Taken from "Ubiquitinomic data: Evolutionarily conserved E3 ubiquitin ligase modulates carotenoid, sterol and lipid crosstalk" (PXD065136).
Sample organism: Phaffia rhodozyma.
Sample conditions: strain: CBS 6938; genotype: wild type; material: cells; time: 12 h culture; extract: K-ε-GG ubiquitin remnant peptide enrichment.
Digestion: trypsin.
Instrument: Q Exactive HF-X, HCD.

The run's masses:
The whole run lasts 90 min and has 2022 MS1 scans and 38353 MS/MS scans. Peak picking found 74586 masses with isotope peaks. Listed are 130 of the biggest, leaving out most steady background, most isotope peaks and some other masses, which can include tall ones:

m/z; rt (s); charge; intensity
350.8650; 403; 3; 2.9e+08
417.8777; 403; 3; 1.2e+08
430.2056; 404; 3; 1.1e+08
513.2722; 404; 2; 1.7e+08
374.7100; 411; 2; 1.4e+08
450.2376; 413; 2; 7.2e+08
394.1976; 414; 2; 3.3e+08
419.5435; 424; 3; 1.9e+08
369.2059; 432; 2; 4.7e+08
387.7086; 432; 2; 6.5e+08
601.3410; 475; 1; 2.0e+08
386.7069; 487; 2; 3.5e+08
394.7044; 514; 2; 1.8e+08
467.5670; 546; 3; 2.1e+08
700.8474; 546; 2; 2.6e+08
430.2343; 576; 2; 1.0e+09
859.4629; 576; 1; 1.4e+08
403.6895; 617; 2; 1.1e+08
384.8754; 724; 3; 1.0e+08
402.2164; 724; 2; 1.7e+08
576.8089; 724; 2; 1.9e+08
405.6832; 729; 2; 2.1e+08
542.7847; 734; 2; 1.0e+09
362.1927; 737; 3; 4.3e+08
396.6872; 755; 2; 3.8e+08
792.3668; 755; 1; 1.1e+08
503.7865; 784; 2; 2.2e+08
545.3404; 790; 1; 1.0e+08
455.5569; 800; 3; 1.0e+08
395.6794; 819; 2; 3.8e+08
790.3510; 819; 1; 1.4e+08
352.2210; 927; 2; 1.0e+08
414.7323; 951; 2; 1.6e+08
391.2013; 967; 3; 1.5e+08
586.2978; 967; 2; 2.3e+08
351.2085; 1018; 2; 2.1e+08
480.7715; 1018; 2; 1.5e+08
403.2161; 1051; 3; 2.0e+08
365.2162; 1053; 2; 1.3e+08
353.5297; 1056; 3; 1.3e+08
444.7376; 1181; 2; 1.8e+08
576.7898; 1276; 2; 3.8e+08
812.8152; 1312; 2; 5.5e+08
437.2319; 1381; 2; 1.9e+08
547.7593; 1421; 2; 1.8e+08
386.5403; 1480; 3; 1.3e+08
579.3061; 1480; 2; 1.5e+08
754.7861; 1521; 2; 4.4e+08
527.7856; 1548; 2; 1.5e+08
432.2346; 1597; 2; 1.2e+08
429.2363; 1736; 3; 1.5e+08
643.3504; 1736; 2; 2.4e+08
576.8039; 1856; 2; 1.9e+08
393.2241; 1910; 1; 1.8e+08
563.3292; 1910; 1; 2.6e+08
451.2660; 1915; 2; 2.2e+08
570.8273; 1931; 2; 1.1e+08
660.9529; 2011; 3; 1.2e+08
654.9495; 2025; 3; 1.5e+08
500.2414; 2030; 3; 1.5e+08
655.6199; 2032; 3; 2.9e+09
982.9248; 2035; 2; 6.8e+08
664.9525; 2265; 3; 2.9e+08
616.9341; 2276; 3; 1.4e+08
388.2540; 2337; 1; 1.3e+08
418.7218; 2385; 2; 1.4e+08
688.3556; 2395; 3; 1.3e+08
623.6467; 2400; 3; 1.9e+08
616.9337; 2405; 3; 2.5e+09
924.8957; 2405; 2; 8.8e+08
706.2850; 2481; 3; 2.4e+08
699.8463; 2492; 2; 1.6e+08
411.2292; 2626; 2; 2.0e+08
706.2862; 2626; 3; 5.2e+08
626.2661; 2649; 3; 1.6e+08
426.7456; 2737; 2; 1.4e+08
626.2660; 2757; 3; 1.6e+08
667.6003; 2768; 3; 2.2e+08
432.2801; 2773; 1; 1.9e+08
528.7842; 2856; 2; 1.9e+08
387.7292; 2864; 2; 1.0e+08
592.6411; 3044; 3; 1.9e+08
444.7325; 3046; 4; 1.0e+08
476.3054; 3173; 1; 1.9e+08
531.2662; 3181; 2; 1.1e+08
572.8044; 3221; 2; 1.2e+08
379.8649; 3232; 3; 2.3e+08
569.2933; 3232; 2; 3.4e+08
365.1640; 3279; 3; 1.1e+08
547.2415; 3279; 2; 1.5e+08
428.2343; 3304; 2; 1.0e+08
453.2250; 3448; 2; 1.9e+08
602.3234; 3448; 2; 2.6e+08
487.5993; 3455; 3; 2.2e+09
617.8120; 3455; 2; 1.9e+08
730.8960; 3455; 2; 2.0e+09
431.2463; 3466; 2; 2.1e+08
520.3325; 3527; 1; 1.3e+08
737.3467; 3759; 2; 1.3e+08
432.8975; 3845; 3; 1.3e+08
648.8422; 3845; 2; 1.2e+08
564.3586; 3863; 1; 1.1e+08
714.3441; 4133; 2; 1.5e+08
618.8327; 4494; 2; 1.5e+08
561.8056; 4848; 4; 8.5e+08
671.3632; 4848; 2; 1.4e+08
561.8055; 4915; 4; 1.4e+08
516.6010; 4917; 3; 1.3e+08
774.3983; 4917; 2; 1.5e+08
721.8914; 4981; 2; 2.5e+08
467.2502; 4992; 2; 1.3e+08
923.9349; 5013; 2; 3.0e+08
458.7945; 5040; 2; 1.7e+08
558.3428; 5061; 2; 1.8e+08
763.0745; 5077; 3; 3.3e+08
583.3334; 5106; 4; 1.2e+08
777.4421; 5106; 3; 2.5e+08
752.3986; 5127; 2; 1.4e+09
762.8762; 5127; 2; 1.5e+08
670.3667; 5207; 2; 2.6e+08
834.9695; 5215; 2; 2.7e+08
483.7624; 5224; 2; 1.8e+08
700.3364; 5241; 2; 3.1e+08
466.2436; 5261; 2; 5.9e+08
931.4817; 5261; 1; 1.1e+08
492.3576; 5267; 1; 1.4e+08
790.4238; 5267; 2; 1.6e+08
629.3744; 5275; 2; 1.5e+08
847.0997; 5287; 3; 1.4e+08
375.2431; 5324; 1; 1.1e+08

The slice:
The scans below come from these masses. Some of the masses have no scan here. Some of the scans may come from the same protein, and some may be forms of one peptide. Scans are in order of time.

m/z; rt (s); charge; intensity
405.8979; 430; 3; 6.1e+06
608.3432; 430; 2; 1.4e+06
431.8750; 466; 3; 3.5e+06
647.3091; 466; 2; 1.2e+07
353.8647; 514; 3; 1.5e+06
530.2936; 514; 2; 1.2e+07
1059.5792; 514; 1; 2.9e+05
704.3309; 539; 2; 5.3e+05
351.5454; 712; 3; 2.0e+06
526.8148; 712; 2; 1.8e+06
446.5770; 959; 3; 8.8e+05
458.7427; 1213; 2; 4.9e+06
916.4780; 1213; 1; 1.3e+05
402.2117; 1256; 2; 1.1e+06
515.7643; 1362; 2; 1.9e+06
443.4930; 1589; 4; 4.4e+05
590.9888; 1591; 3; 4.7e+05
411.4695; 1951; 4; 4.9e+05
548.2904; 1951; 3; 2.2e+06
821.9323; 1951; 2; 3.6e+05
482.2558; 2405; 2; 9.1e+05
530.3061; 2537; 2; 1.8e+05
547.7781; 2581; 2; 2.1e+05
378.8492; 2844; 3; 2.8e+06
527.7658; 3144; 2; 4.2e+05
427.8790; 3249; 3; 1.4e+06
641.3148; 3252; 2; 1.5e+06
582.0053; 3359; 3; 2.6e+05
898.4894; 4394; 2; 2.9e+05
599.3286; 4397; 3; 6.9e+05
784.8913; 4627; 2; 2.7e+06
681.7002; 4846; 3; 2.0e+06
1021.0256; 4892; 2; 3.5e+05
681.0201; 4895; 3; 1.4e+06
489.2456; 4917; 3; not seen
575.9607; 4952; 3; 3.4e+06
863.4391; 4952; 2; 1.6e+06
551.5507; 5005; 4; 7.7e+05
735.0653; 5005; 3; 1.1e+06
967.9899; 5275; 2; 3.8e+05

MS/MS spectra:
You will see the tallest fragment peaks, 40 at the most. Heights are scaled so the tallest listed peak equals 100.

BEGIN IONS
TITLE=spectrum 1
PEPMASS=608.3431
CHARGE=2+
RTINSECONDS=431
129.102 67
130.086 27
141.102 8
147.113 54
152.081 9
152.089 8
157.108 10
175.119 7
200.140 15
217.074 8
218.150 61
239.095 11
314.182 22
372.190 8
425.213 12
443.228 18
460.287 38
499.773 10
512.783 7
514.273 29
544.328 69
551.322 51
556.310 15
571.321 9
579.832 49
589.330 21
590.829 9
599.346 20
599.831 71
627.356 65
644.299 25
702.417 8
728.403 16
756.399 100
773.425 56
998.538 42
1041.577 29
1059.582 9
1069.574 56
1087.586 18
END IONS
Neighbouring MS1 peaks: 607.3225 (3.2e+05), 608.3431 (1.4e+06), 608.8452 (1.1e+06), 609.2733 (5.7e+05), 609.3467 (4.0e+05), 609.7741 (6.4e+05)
Leading candidate: RSQAAIEK(gg)AK, probability 99%
From: ATP binding cassette (ABC, J7HHH9, Phaffia rhodozyma)
Peaks accounted for:
m/z 129.102: y1-H2O+
m/z 130.086: y1-NH3+
m/z 147.113: y1+
m/z 200.140: y2-H2O+
m/z 218.150: y2+
m/z 314.182: b6++
m/z 372.190: internal-EK(gg)
m/z 425.213: internal-EK(gg)A-H2O
m/z 443.228: internal-EK(gg)A
m/z 460.287: y3+
m/z 499.773: b8++
m/z 514.273: b5+
m/z 556.310: internal-AIEK(gg)
m/z 571.321: y4-H2O+
m/z 589.330: y4+
m/z 599.831: prec-NH3++
m/z 627.356: b6+
m/z 702.417: y5+
m/z 728.403: a7+
m/z 756.399: b7+
m/z 998.538: b8+
m/z 1041.577: y9-H2O+
m/z 1059.582: y9+
m/z 1069.574: b9+

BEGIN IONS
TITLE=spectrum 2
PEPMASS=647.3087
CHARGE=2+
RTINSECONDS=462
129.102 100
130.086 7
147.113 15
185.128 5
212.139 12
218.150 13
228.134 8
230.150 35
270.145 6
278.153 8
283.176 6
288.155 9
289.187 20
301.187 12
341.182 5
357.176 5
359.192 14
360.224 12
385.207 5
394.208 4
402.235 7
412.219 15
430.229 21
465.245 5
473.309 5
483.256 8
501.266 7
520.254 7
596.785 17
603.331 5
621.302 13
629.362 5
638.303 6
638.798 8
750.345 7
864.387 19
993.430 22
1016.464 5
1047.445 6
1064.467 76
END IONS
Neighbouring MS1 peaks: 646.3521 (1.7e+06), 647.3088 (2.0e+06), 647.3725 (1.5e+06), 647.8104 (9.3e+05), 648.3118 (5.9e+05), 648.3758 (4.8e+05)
Leading candidate: TKAENETNQMK, probability 99%
From: ATP binding cassette (ABC, J7HHH9, Phaffia rhodozyma)
Peaks accounted for:
m/z 129.102: y1-H2O+
m/z 130.086: y1-NH3+
m/z 147.113: y1+
m/z 212.139: b2-H2O+
m/z 230.150: b2+
m/z 278.153: y2+
m/z 283.176: b3-H2O+
m/z 301.187: b3+
m/z 402.235: a4+
m/z 412.219: b4-H2O+
m/z 430.229: b4+
m/z 520.254: y4+
m/z 596.785: y10++
m/z 621.302: y5+
m/z 638.303: prec-H2O++
m/z 638.798: prec-NH3++
m/z 750.345: y6+
m/z 864.387: y7+
m/z 993.430: y8+
m/z 1016.464: b9+
m/z 1047.445: y9-NH3+
m/z 1064.467: y9+

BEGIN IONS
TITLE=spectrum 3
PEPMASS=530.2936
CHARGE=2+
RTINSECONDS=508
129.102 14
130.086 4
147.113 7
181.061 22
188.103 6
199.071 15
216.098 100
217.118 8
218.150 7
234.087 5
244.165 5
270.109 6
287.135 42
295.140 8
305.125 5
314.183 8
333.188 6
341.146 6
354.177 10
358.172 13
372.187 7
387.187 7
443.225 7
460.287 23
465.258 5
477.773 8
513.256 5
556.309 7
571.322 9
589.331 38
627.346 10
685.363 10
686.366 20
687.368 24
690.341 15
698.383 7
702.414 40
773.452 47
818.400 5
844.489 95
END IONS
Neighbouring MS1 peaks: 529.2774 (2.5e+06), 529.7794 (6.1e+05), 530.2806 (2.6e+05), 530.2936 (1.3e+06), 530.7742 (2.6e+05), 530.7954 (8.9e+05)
Relative to scan 1, this peptide measures about 156.10 Da lighter. Shared peaks include scan 1's y1+, y2+, y3+, y4+ and y5+. Moved by the same mass: that scan's b5+ to 358.172 (b4+ here).
Leading candidate: SQAAIEK(gg)AK, probability 99%
From: ATP binding cassette (ABC, J7HHH9, Phaffia rhodozyma)
Peaks accounted for:
m/z 129.102: y1-H2O+
m/z 130.086: y1-NH3+
m/z 147.113: y1+
m/z 188.103: a2+
m/z 199.071: b2-NH3+
m/z 216.098: b2+
m/z 218.150: y2+
m/z 270.109: b3-NH3+
m/z 287.135: b3+
m/z 314.183: internal-K(gg)A
m/z 341.146: b4-NH3+
m/z 354.177: internal-EK(gg)-H2O
m/z 358.172: b4+
m/z 372.187: internal-EK(gg)
m/z 443.225: internal-EK(gg)A
m/z 460.287: y3+
m/z 477.773: y8-H2O++
m/z 556.309: internal-AIEK(gg)
m/z 571.322: y4-H2O+
m/z 589.331: y4+
m/z 702.414: y5+
m/z 773.452: y6+
m/z 844.489: y7+

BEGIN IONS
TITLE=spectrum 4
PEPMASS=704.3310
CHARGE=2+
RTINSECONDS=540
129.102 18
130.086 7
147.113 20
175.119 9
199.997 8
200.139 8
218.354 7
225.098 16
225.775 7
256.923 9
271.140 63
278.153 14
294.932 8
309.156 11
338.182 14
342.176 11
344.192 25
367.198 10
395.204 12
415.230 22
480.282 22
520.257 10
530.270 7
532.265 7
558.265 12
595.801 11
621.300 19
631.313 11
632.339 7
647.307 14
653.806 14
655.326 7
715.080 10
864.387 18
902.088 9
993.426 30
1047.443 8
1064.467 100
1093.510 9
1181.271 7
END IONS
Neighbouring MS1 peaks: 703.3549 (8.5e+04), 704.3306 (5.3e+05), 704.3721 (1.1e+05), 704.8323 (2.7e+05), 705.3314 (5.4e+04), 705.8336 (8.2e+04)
Compared with scan 2, this peptide measures about 114.04 Da heavier. The peaks in common include scan 2's y1+, y2+, y4+, y5+, y7+, y8+ and y9+. Moved by the same mass, divided by the ion's charge: that scan's b2+ to 344.192, b3+ to 415.230, y10++ to 653.806.
Leading candidate: TK(gg)AENETNQMK, probability 99%
From: ATP binding cassette (ABC, J7HHH9, Phaffia rhodozyma)
Peaks accounted for:
m/z 129.102: y1-H2O+
m/z 130.086: y1-NH3+
m/z 147.113: y1+
m/z 278.153: y2+
m/z 344.192: b2+
m/z 415.230: b3+
m/z 520.257: y4+
m/z 621.300: y5+
m/z 653.806: y10++
m/z 864.387: y7+
m/z 993.426: y8+
m/z 1047.443: y9-NH3+
m/z 1064.467: y9+

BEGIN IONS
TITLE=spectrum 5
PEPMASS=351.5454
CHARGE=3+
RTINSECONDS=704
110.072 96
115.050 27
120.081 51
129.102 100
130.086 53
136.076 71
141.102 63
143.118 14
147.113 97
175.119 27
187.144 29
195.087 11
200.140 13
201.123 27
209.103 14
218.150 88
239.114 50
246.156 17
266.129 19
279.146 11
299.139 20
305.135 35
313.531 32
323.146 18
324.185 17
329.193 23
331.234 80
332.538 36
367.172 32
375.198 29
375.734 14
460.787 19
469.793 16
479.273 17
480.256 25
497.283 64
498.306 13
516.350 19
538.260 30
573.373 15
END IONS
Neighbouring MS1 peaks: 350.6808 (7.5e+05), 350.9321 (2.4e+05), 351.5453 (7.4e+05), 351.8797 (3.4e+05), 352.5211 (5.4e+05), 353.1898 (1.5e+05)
Leading candidate: HTQLK(gg)LAK, probability 99%
From: ATP binding cassette (ABC, J7HHH9, Phaffia rhodozyma)
Peaks accounted for:
m/z 110.072: H immonium
m/z 129.102: y1-H2O+
m/z 130.086: y1-NH3+
m/z 147.113: y1+
m/z 200.140: y2-H2O+
m/z 201.123: y2-NH3+
m/z 218.150: y2+
m/z 239.114: b2+
m/z 331.234: y3+
m/z 367.172: b3+
m/z 480.256: b4+
m/z 573.373: y4+

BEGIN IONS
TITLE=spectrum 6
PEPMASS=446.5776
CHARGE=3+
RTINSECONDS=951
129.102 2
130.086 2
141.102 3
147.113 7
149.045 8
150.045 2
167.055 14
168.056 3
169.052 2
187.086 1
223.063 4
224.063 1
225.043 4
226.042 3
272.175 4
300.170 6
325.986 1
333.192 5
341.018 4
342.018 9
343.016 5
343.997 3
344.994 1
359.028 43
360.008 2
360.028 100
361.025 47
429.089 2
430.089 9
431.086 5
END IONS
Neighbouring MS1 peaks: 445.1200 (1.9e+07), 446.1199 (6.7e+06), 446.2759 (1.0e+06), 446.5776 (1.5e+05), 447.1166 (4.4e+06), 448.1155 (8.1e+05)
Leading candidate: QQEEIAHIK(gg)K, probability 50%; alternatively QQEEIAHIKK(gg), probability 5%
From: ATP binding cassette (ABC, J7HHH9, Phaffia rhodozyma), if the peptide is right
Peaks accounted for (best match):
m/z 129.102: y1-H2O+
m/z 130.086: y1-NH3+
m/z 147.113: y1+

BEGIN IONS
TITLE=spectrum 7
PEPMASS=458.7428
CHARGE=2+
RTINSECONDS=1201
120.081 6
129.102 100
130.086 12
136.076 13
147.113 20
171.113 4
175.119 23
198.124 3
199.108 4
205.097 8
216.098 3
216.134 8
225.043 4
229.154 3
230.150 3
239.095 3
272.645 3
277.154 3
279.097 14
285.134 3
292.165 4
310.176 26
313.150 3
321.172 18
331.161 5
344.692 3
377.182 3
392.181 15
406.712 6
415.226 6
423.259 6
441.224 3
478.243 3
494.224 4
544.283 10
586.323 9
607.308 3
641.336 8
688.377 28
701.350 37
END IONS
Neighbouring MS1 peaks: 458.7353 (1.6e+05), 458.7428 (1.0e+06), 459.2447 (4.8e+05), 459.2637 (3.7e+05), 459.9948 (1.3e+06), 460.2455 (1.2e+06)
Leading candidate: SKDYLYK, probability 99%
From: ATP binding cassette (ABC, J7HHH9, Phaffia rhodozyma)
Peaks accounted for:
m/z 129.102: y1-H2O+
m/z 130.086: y1-NH3+
m/z 136.076: Y immonium
m/z 147.113: y1+
m/z 198.124: b2-H2O+
m/z 199.108: b2-NH3+
m/z 216.134: b2+
m/z 292.165: y2-H2O+
m/z 310.176: y2+
m/z 313.150: b3-H2O+
m/z 331.161: b3+
m/z 392.181: internal-DYL
m/z 406.712: y6-NH3++
m/z 415.226: y6++
m/z 423.259: y3+
m/z 494.224: b4+
m/z 586.323: y4+
m/z 607.308: b5+
m/z 701.350: y5+

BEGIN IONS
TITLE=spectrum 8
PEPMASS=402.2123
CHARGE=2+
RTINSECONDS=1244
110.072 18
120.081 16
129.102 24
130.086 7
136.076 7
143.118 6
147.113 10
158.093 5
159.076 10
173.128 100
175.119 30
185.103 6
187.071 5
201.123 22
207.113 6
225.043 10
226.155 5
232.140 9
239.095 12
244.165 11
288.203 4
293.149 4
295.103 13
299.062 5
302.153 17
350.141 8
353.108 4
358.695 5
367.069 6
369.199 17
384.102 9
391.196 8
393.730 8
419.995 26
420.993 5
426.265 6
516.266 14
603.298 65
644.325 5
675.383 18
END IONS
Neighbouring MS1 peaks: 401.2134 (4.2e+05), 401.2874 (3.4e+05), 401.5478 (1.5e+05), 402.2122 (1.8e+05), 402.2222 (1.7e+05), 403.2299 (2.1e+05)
Leading candidate: SLSFHGR, probability 99%
From: ATP binding cassette (ABC, J7HHH9, Phaffia rhodozyma)
Peaks accounted for:
m/z 110.072: H immonium
m/z 120.081: F immonium
m/z 158.093: y1-NH3+
m/z 173.128: a2+
m/z 175.119: y1+
m/z 201.123: b2+
m/z 232.140: y2+
m/z 293.149: y5-H2O++
m/z 302.153: y5++
m/z 358.695: y6++
m/z 369.199: y3+
m/z 516.266: y4+
m/z 603.298: y5+

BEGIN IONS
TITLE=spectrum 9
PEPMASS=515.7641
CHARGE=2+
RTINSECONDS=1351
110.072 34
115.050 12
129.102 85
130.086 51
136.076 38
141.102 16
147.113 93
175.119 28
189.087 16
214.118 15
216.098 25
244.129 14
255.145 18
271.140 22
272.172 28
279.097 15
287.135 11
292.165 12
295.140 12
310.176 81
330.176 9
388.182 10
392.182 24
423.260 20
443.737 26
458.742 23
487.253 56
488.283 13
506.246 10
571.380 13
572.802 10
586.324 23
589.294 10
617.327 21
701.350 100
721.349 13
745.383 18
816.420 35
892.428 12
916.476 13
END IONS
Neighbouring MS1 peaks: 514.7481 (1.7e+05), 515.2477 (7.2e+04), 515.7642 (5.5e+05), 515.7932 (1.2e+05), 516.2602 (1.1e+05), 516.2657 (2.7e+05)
Compared with scan 7, this peptide measures about 114.04 Da heavier. Shared peaks include that scan's y1+, y2+, y3+, y4+ and y5+. Moved by the same mass: scan 7's b2+ to 330.176, b5+ to 721.349.
Leading candidate: SK(gg)DYLYK, probability 99%
From: ATP binding cassette (ABC, J7HHH9, Phaffia rhodozyma)
Peaks accounted for:
m/z 129.102: y1-H2O+
m/z 130.086: y1-NH3+
m/z 136.076: Y immonium
m/z 147.113: y1+
m/z 292.165: y2-H2O+
m/z 310.176: y2+
m/z 330.176: b2+
m/z 392.182: internal-DYL
m/z 423.260: y3+
m/z 586.324: y4+
m/z 701.350: y5+
m/z 721.349: b5+
Probably mixed in: TNAQEALER, 2+, precursor 516.26. Ions: y1+ 175.119, b2+ 216.098, b3+ 287.135, y4+ 488.283, y5+ 617.327, y6+ 745.383, y7+ 816.420

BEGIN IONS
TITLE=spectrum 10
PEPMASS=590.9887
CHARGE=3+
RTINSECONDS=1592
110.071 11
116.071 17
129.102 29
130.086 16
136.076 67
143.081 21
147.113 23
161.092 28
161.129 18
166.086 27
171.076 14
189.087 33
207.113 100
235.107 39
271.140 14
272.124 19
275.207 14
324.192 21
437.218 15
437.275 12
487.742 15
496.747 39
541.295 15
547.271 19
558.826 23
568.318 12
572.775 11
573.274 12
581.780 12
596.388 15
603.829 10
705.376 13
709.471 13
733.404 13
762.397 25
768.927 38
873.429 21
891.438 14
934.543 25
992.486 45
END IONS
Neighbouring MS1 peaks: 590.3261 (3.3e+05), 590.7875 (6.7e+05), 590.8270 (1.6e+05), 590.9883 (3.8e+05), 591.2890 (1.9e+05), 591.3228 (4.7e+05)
Leading candidate: AYAK(gg)QQEEIAHIKK, probability 90%
From: ATP binding cassette (ABC, J7HHH9, Phaffia rhodozyma)
Peaks accounted for:
m/z 110.071: H immonium
m/z 129.102: y1-H2O+
m/z 130.086: y1-NH3+
m/z 136.076: Y immonium
m/z 147.113: y1+
m/z 207.113: a2+
m/z 235.107: b2+
m/z 275.207: y2+
m/z 596.388: y5+
m/z 603.829: y10-NH3++
m/z 709.471: y6+
m/z 733.404: y11++
m/z 768.927: y12++

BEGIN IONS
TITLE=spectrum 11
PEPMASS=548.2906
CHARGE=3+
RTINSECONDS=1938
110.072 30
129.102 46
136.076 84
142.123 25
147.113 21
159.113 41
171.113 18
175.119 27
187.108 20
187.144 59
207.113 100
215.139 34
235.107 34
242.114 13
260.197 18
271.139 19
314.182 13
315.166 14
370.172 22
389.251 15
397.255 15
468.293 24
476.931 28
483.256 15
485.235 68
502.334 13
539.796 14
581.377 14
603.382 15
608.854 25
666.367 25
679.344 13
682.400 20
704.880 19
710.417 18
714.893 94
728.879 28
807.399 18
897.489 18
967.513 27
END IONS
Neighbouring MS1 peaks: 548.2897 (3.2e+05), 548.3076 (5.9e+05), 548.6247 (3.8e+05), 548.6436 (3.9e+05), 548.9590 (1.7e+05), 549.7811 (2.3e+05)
Relative to scan 10, the neutral mass is about 128.09 Da lighter. Shared peaks include that scan's b2+ and y1+. Shifted by that mass, divided by the ion's charge: that scan's y5+ to 468.293 (y4+ here), y6+ to 581.377 (y5+ here), y12++ to 704.880 (y11++ here).
Leading candidate: AYAK(gg)QQEEIAHIK, probability 99%
From: ATP binding cassette (ABC, J7HHH9, Phaffia rhodozyma)
Peaks accounted for:
m/z 110.072: H immonium
m/z 129.102: y1-H2O+
m/z 136.076: Y immonium
m/z 147.113: y1+
m/z 207.113: a2+
m/z 235.107: b2+
m/z 260.197: y2+
m/z 397.255: y3+
m/z 468.293: y4+
m/z 581.377: y5+
m/z 704.880: y11++
m/z 710.417: y6+
m/z 967.513: y8+

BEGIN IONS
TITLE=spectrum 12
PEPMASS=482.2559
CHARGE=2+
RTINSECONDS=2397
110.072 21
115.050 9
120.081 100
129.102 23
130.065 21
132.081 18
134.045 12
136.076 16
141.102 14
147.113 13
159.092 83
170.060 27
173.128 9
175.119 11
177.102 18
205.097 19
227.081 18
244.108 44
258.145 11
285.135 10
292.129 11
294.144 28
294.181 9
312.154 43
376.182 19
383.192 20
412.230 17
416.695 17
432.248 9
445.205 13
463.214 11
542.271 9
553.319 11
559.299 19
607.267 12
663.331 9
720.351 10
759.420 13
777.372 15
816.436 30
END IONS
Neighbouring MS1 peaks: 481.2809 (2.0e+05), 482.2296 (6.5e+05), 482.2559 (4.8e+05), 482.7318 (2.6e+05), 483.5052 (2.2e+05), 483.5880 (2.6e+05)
Leading candidate: FGSLFHQK, probability 99%
From: ATP binding cassette (ABC, J7HHH9, Phaffia rhodozyma)
Peaks accounted for:
m/z 110.072: H immonium
m/z 120.081: F immonium
m/z 129.102: y1-H2O+
m/z 147.113: y1+
m/z 177.102: a2+
m/z 205.097: b2+
m/z 258.145: y2-NH3+
m/z 292.129: b3+
m/z 412.230: y3+
m/z 542.271: y4-NH3+
m/z 559.299: y4+
m/z 759.420: y6+
m/z 816.436: y7+

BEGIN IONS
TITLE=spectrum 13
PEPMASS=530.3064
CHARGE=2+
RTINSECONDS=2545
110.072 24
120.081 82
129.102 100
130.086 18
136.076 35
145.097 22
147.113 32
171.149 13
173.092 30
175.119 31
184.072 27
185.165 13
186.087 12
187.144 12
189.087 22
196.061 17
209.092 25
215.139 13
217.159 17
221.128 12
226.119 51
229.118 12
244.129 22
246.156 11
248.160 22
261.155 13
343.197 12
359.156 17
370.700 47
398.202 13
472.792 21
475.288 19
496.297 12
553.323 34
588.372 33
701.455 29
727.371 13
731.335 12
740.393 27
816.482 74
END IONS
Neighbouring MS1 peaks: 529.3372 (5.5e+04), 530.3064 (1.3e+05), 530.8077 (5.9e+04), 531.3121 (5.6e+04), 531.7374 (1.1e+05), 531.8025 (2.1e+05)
Leading candidate: DKDIINLTK, probability 99%
From: ATP binding cassette (ABC, J7HHH9, Phaffia rhodozyma)
Peaks accounted for:
m/z 129.102: y1-H2O+
m/z 130.086: y1-NH3+
m/z 147.113: y1+
m/z 226.119: b2-H2O+
m/z 244.129: b2+
m/z 248.160: y2+
m/z 359.156: b3+
m/z 472.792: y8++
m/z 475.288: y4+
m/z 588.372: y5+
m/z 701.455: y6+
m/z 816.482: y7+

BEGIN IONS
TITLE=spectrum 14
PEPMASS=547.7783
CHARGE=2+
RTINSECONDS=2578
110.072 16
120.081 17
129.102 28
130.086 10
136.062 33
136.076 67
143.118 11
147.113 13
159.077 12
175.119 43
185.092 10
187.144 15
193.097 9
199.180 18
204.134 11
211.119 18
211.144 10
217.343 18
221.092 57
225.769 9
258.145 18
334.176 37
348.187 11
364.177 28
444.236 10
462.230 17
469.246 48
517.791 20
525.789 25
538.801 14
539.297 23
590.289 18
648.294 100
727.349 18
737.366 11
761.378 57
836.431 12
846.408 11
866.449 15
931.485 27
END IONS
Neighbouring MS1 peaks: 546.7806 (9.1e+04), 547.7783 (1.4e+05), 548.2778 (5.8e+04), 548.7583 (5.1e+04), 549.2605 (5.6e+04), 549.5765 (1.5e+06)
Leading candidate: YGLLGENGSGK, probability 99%
From: ATP binding cassette (ABC, J7HHH9, Phaffia rhodozyma)
Peaks accounted for:
m/z 129.102: y1-H2O+
m/z 130.086: y1-NH3+
m/z 136.076: Y immonium
m/z 147.113: y1+
m/z 193.097: a2+
m/z 204.134: y2+
m/z 221.092: b2+
m/z 334.176: b3+
m/z 348.187: y4+
m/z 462.230: y5+
m/z 648.294: y7+
m/z 761.378: y8+
m/z 931.485: y10+

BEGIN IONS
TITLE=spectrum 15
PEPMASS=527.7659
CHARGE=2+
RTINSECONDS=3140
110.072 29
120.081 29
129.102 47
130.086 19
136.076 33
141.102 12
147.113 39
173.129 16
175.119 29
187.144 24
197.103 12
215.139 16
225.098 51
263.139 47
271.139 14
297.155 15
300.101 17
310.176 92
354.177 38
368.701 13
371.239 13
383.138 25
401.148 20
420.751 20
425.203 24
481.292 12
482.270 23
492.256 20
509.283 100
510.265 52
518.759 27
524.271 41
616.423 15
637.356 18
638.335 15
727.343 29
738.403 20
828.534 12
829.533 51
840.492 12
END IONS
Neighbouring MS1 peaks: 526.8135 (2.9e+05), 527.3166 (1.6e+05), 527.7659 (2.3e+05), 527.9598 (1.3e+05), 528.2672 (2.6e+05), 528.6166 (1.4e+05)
Leading candidate: QGMTIVDYK, probability 99%
From: ATP binding cassette (ABC, J7HHH9, Phaffia rhodozyma)
Peaks accounted for:
m/z 129.102: y1-H2O+
m/z 130.086: y1-NH3+
m/z 136.076: Y immonium
m/z 147.113: y1+
m/z 300.101: b3-NH3+
m/z 310.176: y2+
m/z 401.148: b4-NH3+
m/z 425.203: y3+
m/z 518.759: prec-H2O++
m/z 524.271: y4+
m/z 637.356: y5+
m/z 727.343: b7-H2O+
m/z 738.403: y6+

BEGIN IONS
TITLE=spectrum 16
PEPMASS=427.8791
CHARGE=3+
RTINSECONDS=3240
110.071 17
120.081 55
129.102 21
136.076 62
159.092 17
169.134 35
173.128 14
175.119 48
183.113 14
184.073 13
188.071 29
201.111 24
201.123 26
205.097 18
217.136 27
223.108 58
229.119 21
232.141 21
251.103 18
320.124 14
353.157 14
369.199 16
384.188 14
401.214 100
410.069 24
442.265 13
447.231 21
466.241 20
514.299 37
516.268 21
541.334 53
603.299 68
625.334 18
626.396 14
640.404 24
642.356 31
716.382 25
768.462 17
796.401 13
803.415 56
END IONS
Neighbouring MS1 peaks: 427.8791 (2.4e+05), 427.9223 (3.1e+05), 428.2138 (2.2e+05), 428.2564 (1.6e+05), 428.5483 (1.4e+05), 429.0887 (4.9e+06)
Relative to scan 8, the neutral mass is about 478.21 Da heavier. Shared peaks include that scan's y1+, y2+, y3+, y4+ and y5+.
Leading candidate: IDSYSLSFHGR, probability 99%
From: ATP binding cassette (ABC, J7HHH9, Phaffia rhodozyma)
Peaks accounted for:
m/z 110.071: H immonium
m/z 120.081: F immonium
m/z 136.076: Y immonium
m/z 175.119: y1+
m/z 201.123: a2+
m/z 229.119: b2+
m/z 232.141: y2+
m/z 369.199: y3+
m/z 516.268: y4+
m/z 603.299: y5+
m/z 716.382: y6+
m/z 803.415: y7+
Probably mixed in: KALEVVQIPER, 3+, precursor 427.92. Ions: y3+ 401.214, b4+ 442.265, y4+ 514.299, b5+ 541.334, b6+ 640.404, y5+ 642.356, b7+ 768.462

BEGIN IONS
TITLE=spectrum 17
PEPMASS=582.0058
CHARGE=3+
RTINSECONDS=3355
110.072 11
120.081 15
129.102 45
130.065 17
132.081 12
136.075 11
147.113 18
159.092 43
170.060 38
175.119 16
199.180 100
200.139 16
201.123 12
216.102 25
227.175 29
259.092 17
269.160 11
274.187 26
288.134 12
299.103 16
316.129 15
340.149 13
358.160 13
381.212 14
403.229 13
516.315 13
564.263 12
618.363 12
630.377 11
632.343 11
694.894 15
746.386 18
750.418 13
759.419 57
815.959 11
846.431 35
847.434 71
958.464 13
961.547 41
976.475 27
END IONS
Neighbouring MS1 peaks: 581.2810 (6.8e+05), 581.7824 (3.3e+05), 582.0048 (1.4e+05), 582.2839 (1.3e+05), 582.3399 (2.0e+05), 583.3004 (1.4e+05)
Leading candidate: LIEEVAKPK(gg)QISFK, probability 99%
From: ATP binding cassette (ABC, J7HHH9, Phaffia rhodozyma)
Peaks accounted for:
m/z 120.081: F immonium
m/z 129.102: y1-H2O+
m/z 147.113: y1+
m/z 199.180: a2+
m/z 227.175: b2+
m/z 340.149: internal-EEV-H2O
m/z 358.160: internal-EEV
m/z 381.212: y3+
m/z 630.377: y10++
m/z 694.894: y11++
m/z 750.418: y12-H2O++
m/z 759.419: y12++
m/z 815.959: y13++
m/z 961.547: y7+

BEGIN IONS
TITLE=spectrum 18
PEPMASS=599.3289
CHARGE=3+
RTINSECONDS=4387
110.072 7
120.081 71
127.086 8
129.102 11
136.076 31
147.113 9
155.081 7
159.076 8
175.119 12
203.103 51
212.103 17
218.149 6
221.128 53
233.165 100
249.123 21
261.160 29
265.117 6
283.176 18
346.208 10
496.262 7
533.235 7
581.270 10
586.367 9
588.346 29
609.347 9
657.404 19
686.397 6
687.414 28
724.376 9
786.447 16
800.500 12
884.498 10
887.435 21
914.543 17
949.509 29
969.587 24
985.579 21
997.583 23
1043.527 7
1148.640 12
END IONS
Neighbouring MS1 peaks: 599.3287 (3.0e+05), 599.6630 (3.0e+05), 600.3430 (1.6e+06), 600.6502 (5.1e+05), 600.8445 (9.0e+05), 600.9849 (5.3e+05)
Leading candidate: FIASAGTYANLVK(gg)QAK, probability 99%
From: ATP binding cassette (ABC, J7HHH9, Phaffia rhodozyma)
Peaks accounted for:
m/z 120.081: F immonium
m/z 129.102: y1-H2O+
m/z 136.076: Y immonium
m/z 147.113: y1+
m/z 159.076: internal-AS
m/z 218.149: y2+
m/z 233.165: a2+
m/z 261.160: b2+
m/z 265.117: internal-TY
m/z 346.208: y3+
m/z 588.346: y4+
m/z 687.414: y5+
m/z 724.376: y13-NH3++
m/z 800.500: y6+
m/z 914.543: y7+
m/z 985.579: y8+
m/z 1148.640: y9+

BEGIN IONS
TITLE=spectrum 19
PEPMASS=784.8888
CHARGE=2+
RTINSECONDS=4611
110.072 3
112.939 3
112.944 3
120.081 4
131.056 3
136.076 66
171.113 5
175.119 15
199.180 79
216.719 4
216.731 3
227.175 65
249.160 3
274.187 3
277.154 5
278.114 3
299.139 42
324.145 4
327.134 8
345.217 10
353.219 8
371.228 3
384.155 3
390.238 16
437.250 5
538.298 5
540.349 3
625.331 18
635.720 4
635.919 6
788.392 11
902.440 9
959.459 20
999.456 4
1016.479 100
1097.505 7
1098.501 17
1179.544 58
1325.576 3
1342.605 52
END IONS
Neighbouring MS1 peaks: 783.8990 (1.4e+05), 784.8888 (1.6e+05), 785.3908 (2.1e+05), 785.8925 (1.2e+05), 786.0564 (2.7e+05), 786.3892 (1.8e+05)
Leading candidate: LIYYGGNYSTYVR, probability 99%
From: ATP binding cassette (ABC, J7HHH9, Phaffia rhodozyma)
Peaks accounted for:
m/z 136.076: Y immonium
m/z 175.119: y1+
m/z 199.180: a2+
m/z 227.175: b2+
m/z 249.160: internal-IY-CO
m/z 274.187: y2+
m/z 277.154: internal-IY
m/z 278.114: internal-NY
m/z 299.139: internal-YY-CO
m/z 327.134: internal-YY
m/z 384.155: internal-YYG
m/z 390.238: b3+
m/z 437.250: y3+
m/z 538.298: y4+
m/z 625.331: y5+
m/z 788.392: y6+
m/z 902.440: y7+
m/z 959.459: y8+
m/z 999.456: y9-NH3+
m/z 1016.479: y9+
m/z 1179.544: y10+
m/z 1325.576: y11-NH3+
m/z 1342.605: y11+

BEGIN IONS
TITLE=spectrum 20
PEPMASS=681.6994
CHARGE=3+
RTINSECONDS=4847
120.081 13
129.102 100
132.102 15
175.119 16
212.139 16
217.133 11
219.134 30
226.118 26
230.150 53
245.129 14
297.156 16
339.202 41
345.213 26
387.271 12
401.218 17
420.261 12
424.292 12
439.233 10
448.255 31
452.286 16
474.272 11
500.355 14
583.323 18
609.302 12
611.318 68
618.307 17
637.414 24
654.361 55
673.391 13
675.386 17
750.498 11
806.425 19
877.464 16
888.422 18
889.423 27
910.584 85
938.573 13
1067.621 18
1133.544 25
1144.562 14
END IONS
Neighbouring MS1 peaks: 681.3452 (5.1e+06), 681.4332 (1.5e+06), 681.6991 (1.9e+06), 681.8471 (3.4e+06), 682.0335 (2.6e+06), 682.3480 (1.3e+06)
Leading candidate: AGAILHGLGFTQAMMAKPTK, probability 60%
From: ATP binding cassette (ABC, J7HHH9, Phaffia rhodozyma), if the peptide is right
Peaks accounted for:
m/z 120.081: F immonium
m/z 129.102: y1-H2O+
m/z 230.150: y2-H2O+
m/z 345.213: y3+
m/z 439.233: y8++
m/z 675.386: y6+
m/z 806.425: y7+
m/z 877.464: y8+

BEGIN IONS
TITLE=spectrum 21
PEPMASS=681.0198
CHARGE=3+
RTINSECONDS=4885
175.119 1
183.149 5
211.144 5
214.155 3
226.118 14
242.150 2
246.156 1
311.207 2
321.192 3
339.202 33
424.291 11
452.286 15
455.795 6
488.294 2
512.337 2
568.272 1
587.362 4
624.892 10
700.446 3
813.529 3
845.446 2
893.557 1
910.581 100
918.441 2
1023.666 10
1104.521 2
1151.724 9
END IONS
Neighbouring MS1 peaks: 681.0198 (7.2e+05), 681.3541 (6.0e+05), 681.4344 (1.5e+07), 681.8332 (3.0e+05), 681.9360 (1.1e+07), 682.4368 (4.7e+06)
Leading candidate: FGLSGAHQTSPIGQLSDGLR, probability 60%
From: ATP binding cassette (ABC, J7HHH9, Phaffia rhodozyma), if the peptide is right
Peaks accounted for:
m/z 175.119: y1+
m/z 845.446: y8+

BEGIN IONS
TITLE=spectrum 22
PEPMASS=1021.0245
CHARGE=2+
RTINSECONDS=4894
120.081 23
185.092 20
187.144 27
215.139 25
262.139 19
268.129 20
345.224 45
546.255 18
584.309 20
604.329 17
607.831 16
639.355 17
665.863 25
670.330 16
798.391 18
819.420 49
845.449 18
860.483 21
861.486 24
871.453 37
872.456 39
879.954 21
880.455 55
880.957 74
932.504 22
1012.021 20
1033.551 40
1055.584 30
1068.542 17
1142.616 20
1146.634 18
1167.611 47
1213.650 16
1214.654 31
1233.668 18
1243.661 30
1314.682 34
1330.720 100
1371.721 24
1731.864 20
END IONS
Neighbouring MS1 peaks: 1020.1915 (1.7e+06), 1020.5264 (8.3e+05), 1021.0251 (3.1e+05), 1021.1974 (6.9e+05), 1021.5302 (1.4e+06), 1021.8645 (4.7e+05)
Leading candidate: FGLSGAHQTSPIGQLSDGLR, probability 90%
From: ATP binding cassette (ABC, J7HHH9, Phaffia rhodozyma)
Peaks accounted for:
m/z 120.081: F immonium
m/z 345.224: y3+
m/z 670.330: b7+
m/z 798.391: b8+
m/z 845.449: y8+
m/z 1012.021: prec-H2O++
m/z 1055.584: y10+
m/z 1142.616: y11+
m/z 1243.661: y12+
m/z 1371.721: y13+
Probably mixed in: TLNPGRPSSSAVFTTTNPSLTLSQTQIDK, 3+, precursor 1021.20. Ions: b2+ 215.139, y2+ 262.139, y5+ 604.329, b6+ 639.355, y7+ 819.420, y8+ 932.504, y9+ 1033.551, b11+ 1068.542, y10+ 1146.634, b12+ 1167.611, y11+ 1233.668, b13+ 1314.682, y12+ 1330.720, b17+ 1731.864

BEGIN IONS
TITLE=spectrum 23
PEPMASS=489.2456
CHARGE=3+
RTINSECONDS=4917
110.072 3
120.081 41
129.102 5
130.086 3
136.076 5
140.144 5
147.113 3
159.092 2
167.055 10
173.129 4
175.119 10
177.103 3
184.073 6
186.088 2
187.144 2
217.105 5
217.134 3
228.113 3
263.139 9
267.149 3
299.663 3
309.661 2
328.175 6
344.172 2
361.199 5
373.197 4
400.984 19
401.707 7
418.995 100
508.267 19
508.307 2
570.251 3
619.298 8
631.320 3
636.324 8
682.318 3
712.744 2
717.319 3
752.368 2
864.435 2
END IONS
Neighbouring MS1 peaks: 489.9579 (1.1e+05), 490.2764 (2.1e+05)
Leading candidate: FPDK(gg)DIQFWR, probability 99%
From: ATP binding cassette (ABC, J7HHH9, Phaffia rhodozyma)
Peaks accounted for:
m/z 120.081: F immonium
m/z 159.092: W immonium
m/z 175.119: y1+
m/z 217.134: a2+
m/z 344.172: y2-NH3+
m/z 361.199: y2+
m/z 508.267: y3+
m/z 570.251: internal-PDK(gg)D
m/z 619.298: y4-NH3+
m/z 636.324: y4+
m/z 717.319: b5+
m/z 864.435: y6+

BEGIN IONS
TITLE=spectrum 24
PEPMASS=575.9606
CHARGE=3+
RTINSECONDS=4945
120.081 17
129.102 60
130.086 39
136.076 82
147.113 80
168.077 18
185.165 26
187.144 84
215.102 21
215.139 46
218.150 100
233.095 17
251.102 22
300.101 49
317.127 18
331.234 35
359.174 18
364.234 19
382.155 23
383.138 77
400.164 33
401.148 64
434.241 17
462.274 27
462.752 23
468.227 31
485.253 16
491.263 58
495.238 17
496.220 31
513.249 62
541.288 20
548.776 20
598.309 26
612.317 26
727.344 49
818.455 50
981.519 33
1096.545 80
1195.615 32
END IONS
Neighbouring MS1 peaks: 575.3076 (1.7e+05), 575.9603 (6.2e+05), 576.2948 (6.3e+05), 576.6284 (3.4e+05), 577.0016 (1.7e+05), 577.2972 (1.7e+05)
Against scan 15, this peptide measures about 671.34 Da heavier. Recurring here: scan 15's y1+. Moved by the same mass: that scan's y2+ to 981.519 (y7+ here), y3+ to 1096.545 (y8+ here), y4+ to 1195.615 (y9+ here).
Leading candidate: QGMTIVDYK(gg)NMLAK, probability 99%
From: ATP binding cassette (ABC, J7HHH9, Phaffia rhodozyma)
Peaks accounted for:
m/z 129.102: y1-H2O+
m/z 130.086: y1-NH3+
m/z 136.076: Y immonium
m/z 147.113: y1+
m/z 168.077: b2-H2O+
m/z 187.144: internal-TI-CO
m/z 215.102: internal-VD
m/z 215.139: internal-TI
m/z 218.150: y2+
m/z 233.095: internal-MT
m/z 300.101: b3-NH3+
m/z 317.127: b3+
m/z 331.234: y3+
m/z 359.174: internal-NML
m/z 400.164: b4-H2O+
m/z 401.148: b4-NH3+
m/z 462.274: y4+
m/z 491.263: y7++
m/z 513.249: b5-H2O+
m/z 548.776: y8++
m/z 598.309: y9++
m/z 612.317: b6-H2O+
m/z 727.344: b7-H2O+
m/z 818.455: y6+
m/z 981.519: y7+
m/z 1096.545: y8+
m/z 1195.615: y9+

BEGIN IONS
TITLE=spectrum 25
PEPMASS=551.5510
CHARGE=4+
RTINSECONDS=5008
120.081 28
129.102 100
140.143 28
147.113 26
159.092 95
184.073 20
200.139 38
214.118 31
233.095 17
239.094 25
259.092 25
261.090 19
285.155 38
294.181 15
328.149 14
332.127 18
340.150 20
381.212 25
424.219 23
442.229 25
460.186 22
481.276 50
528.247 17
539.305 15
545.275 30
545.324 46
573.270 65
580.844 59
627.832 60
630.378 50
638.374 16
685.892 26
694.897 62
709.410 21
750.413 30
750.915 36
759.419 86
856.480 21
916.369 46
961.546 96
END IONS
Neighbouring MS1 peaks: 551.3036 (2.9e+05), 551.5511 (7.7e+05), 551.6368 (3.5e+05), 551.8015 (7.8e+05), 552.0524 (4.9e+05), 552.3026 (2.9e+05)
Against scan 17, this peptide measures about 459.18 Da heavier. The peaks in common include scan 17's y1+, y3+, y7+, y10++, y11++ and y12++.
Leading candidate: MEAAGLIEEVAKPK(gg)QISFK, probability 99%
From: ATP binding cassette (ABC, J7HHH9, Phaffia rhodozyma)
Peaks accounted for:
m/z 120.081: F immonium
m/z 129.102: y1-H2O+
m/z 147.113: y1+
m/z 200.139: internal-AK
m/z 233.095: a2+
m/z 259.092: internal-EE
m/z 261.090: b2+
m/z 294.181: y2+
m/z 332.127: b3+
m/z 381.212: y3+
m/z 460.186: b5+
m/z 481.276: y7++
m/z 545.275: a6+
m/z 545.324: y8++
m/z 573.270: b6+
m/z 580.844: y9++
m/z 630.378: y10++
m/z 685.892: y11-H2O++
m/z 694.897: y11++
m/z 750.413: y12-H2O++
m/z 750.915: y12-H2O++ iso1
m/z 759.419: y12++
m/z 961.546: y7+

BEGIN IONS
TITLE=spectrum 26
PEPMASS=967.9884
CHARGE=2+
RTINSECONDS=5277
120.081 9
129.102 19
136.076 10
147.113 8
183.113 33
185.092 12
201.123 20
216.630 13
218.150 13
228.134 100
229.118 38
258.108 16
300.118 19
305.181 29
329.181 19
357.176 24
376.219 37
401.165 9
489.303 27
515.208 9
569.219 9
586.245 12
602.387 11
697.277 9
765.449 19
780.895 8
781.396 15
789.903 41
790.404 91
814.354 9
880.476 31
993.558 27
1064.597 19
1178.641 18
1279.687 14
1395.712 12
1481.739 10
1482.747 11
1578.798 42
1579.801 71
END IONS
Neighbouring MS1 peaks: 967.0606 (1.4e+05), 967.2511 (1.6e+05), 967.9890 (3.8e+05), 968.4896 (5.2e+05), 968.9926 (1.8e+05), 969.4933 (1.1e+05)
Leading candidate: GAVEPSDTNALDYIIASAK, probability 99%
From: ATP binding cassette (ABC, J7HHH9, Phaffia rhodozyma)
Peaks accounted for:
m/z 129.102: y1-H2O+
m/z 136.076: Y immonium
m/z 147.113: y1+
m/z 185.092: internal-PS
m/z 201.123: y2-NH3+
m/z 218.150: y2+
m/z 228.134: b3+
m/z 229.118: internal-VE
m/z 300.118: internal-PSD
m/z 305.181: y3+
m/z 329.181: a4+
m/z 357.176: b4+
m/z 376.219: y4+
m/z 401.165: internal-PSDT
m/z 489.303: y5+
m/z 515.208: internal-PSDTN
m/z 586.245: internal-PSDTNA
m/z 602.387: y6+
m/z 765.449: y7+
m/z 780.895: y15-H2O++
m/z 781.396: y15-NH3++
m/z 789.903: y15++
m/z 880.476: y8+
m/z 993.558: y9+
m/z 1064.597: y10+
m/z 1178.641: y11+
m/z 1279.687: y12+
m/z 1481.739: y14+
m/z 1482.747: y14+ iso1
m/z 1578.798: y15+
m/z 1579.801: y15+ iso1

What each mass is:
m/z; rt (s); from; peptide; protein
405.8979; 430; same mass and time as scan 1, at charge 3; RSQAAIEK(gg)AK; ABC
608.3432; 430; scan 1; RSQAAIEK(gg)AK; ABC
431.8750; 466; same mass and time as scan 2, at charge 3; TKAENETNQMK; ABC
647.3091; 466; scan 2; TKAENETNQMK; ABC
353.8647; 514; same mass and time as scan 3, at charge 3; SQAAIEK(gg)AK; ABC
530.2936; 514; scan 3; SQAAIEK(gg)AK; ABC
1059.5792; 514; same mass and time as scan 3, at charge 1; SQAAIEK(gg)AK; ABC
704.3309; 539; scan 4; TK(gg)AENETNQMK; ABC
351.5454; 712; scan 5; HTQLK(gg)LAK; ABC
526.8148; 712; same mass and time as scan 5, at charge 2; HTQLK(gg)LAK; ABC
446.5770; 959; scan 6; QQEEIAHIK(gg)K (uncertain); ABC, if the peptide is right
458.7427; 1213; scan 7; SKDYLYK; ABC
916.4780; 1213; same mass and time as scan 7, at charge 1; SKDYLYK; ABC
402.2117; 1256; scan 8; SLSFHGR; ABC
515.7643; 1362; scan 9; SK(gg)DYLYK; ABC
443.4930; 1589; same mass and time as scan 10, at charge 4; AYAK(gg)QQEEIAHIKK; ABC
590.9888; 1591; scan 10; AYAK(gg)QQEEIAHIKK; ABC
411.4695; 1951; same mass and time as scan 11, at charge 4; AYAK(gg)QQEEIAHIK; ABC
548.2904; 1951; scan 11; AYAK(gg)QQEEIAHIK; ABC
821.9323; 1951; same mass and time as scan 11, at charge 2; AYAK(gg)QQEEIAHIK; ABC
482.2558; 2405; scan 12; FGSLFHQK; ABC
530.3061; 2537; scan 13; DKDIINLTK; ABC
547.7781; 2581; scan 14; YGLLGENGSGK; ABC
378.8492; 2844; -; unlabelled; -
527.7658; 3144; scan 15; QGMTIVDYK; ABC
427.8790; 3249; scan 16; IDSYSLSFHGR; ABC
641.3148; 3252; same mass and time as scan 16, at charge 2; IDSYSLSFHGR; ABC
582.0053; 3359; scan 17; LIEEVAKPK(gg)QISFK; ABC
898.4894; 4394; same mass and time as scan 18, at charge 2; FIASAGTYANLVK(gg)QAK; ABC
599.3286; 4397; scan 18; FIASAGTYANLVK(gg)QAK; ABC
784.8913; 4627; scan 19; LIYYGGNYSTYVR; ABC
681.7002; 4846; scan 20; AGAILHGLGFTQAMMAKPTK (uncertain); ABC, if the peptide is right
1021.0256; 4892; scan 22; FGLSGAHQTSPIGQLSDGLR; ABC
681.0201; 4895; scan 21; FGLSGAHQTSPIGQLSDGLR (uncertain); ABC, if the peptide is right
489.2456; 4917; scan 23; FPDK(gg)DIQFWR; ABC
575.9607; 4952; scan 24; QGMTIVDYK(gg)NMLAK; ABC
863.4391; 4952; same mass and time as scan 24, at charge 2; QGMTIVDYK(gg)NMLAK; ABC
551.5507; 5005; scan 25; MEAAGLIEEVAKPK(gg)QISFK; ABC
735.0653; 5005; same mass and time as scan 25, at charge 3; MEAAGLIEEVAKPK(gg)QISFK; ABC
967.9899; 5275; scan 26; GAVEPSDTNALDYIIASAK; ABC

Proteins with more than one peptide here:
- Scans 1, 2, 3, 4, 5, 7, 8, 9, 10, 11, 12, 13, 14, 15, 16, 17, 18, 19, 22, 23, 24, 25 and 26: 21 peptides of ATP binding cassette (ABC, J7HHH9, Phaffia rhodozyma). These scans cover residues 79-89, 105-115, 140-158, 297-350, 359-377, 402-408, 451-458, 477-494, 500-519 and 585-617 of its 623 residues. Scans 6, 20 and 21 may belong here too.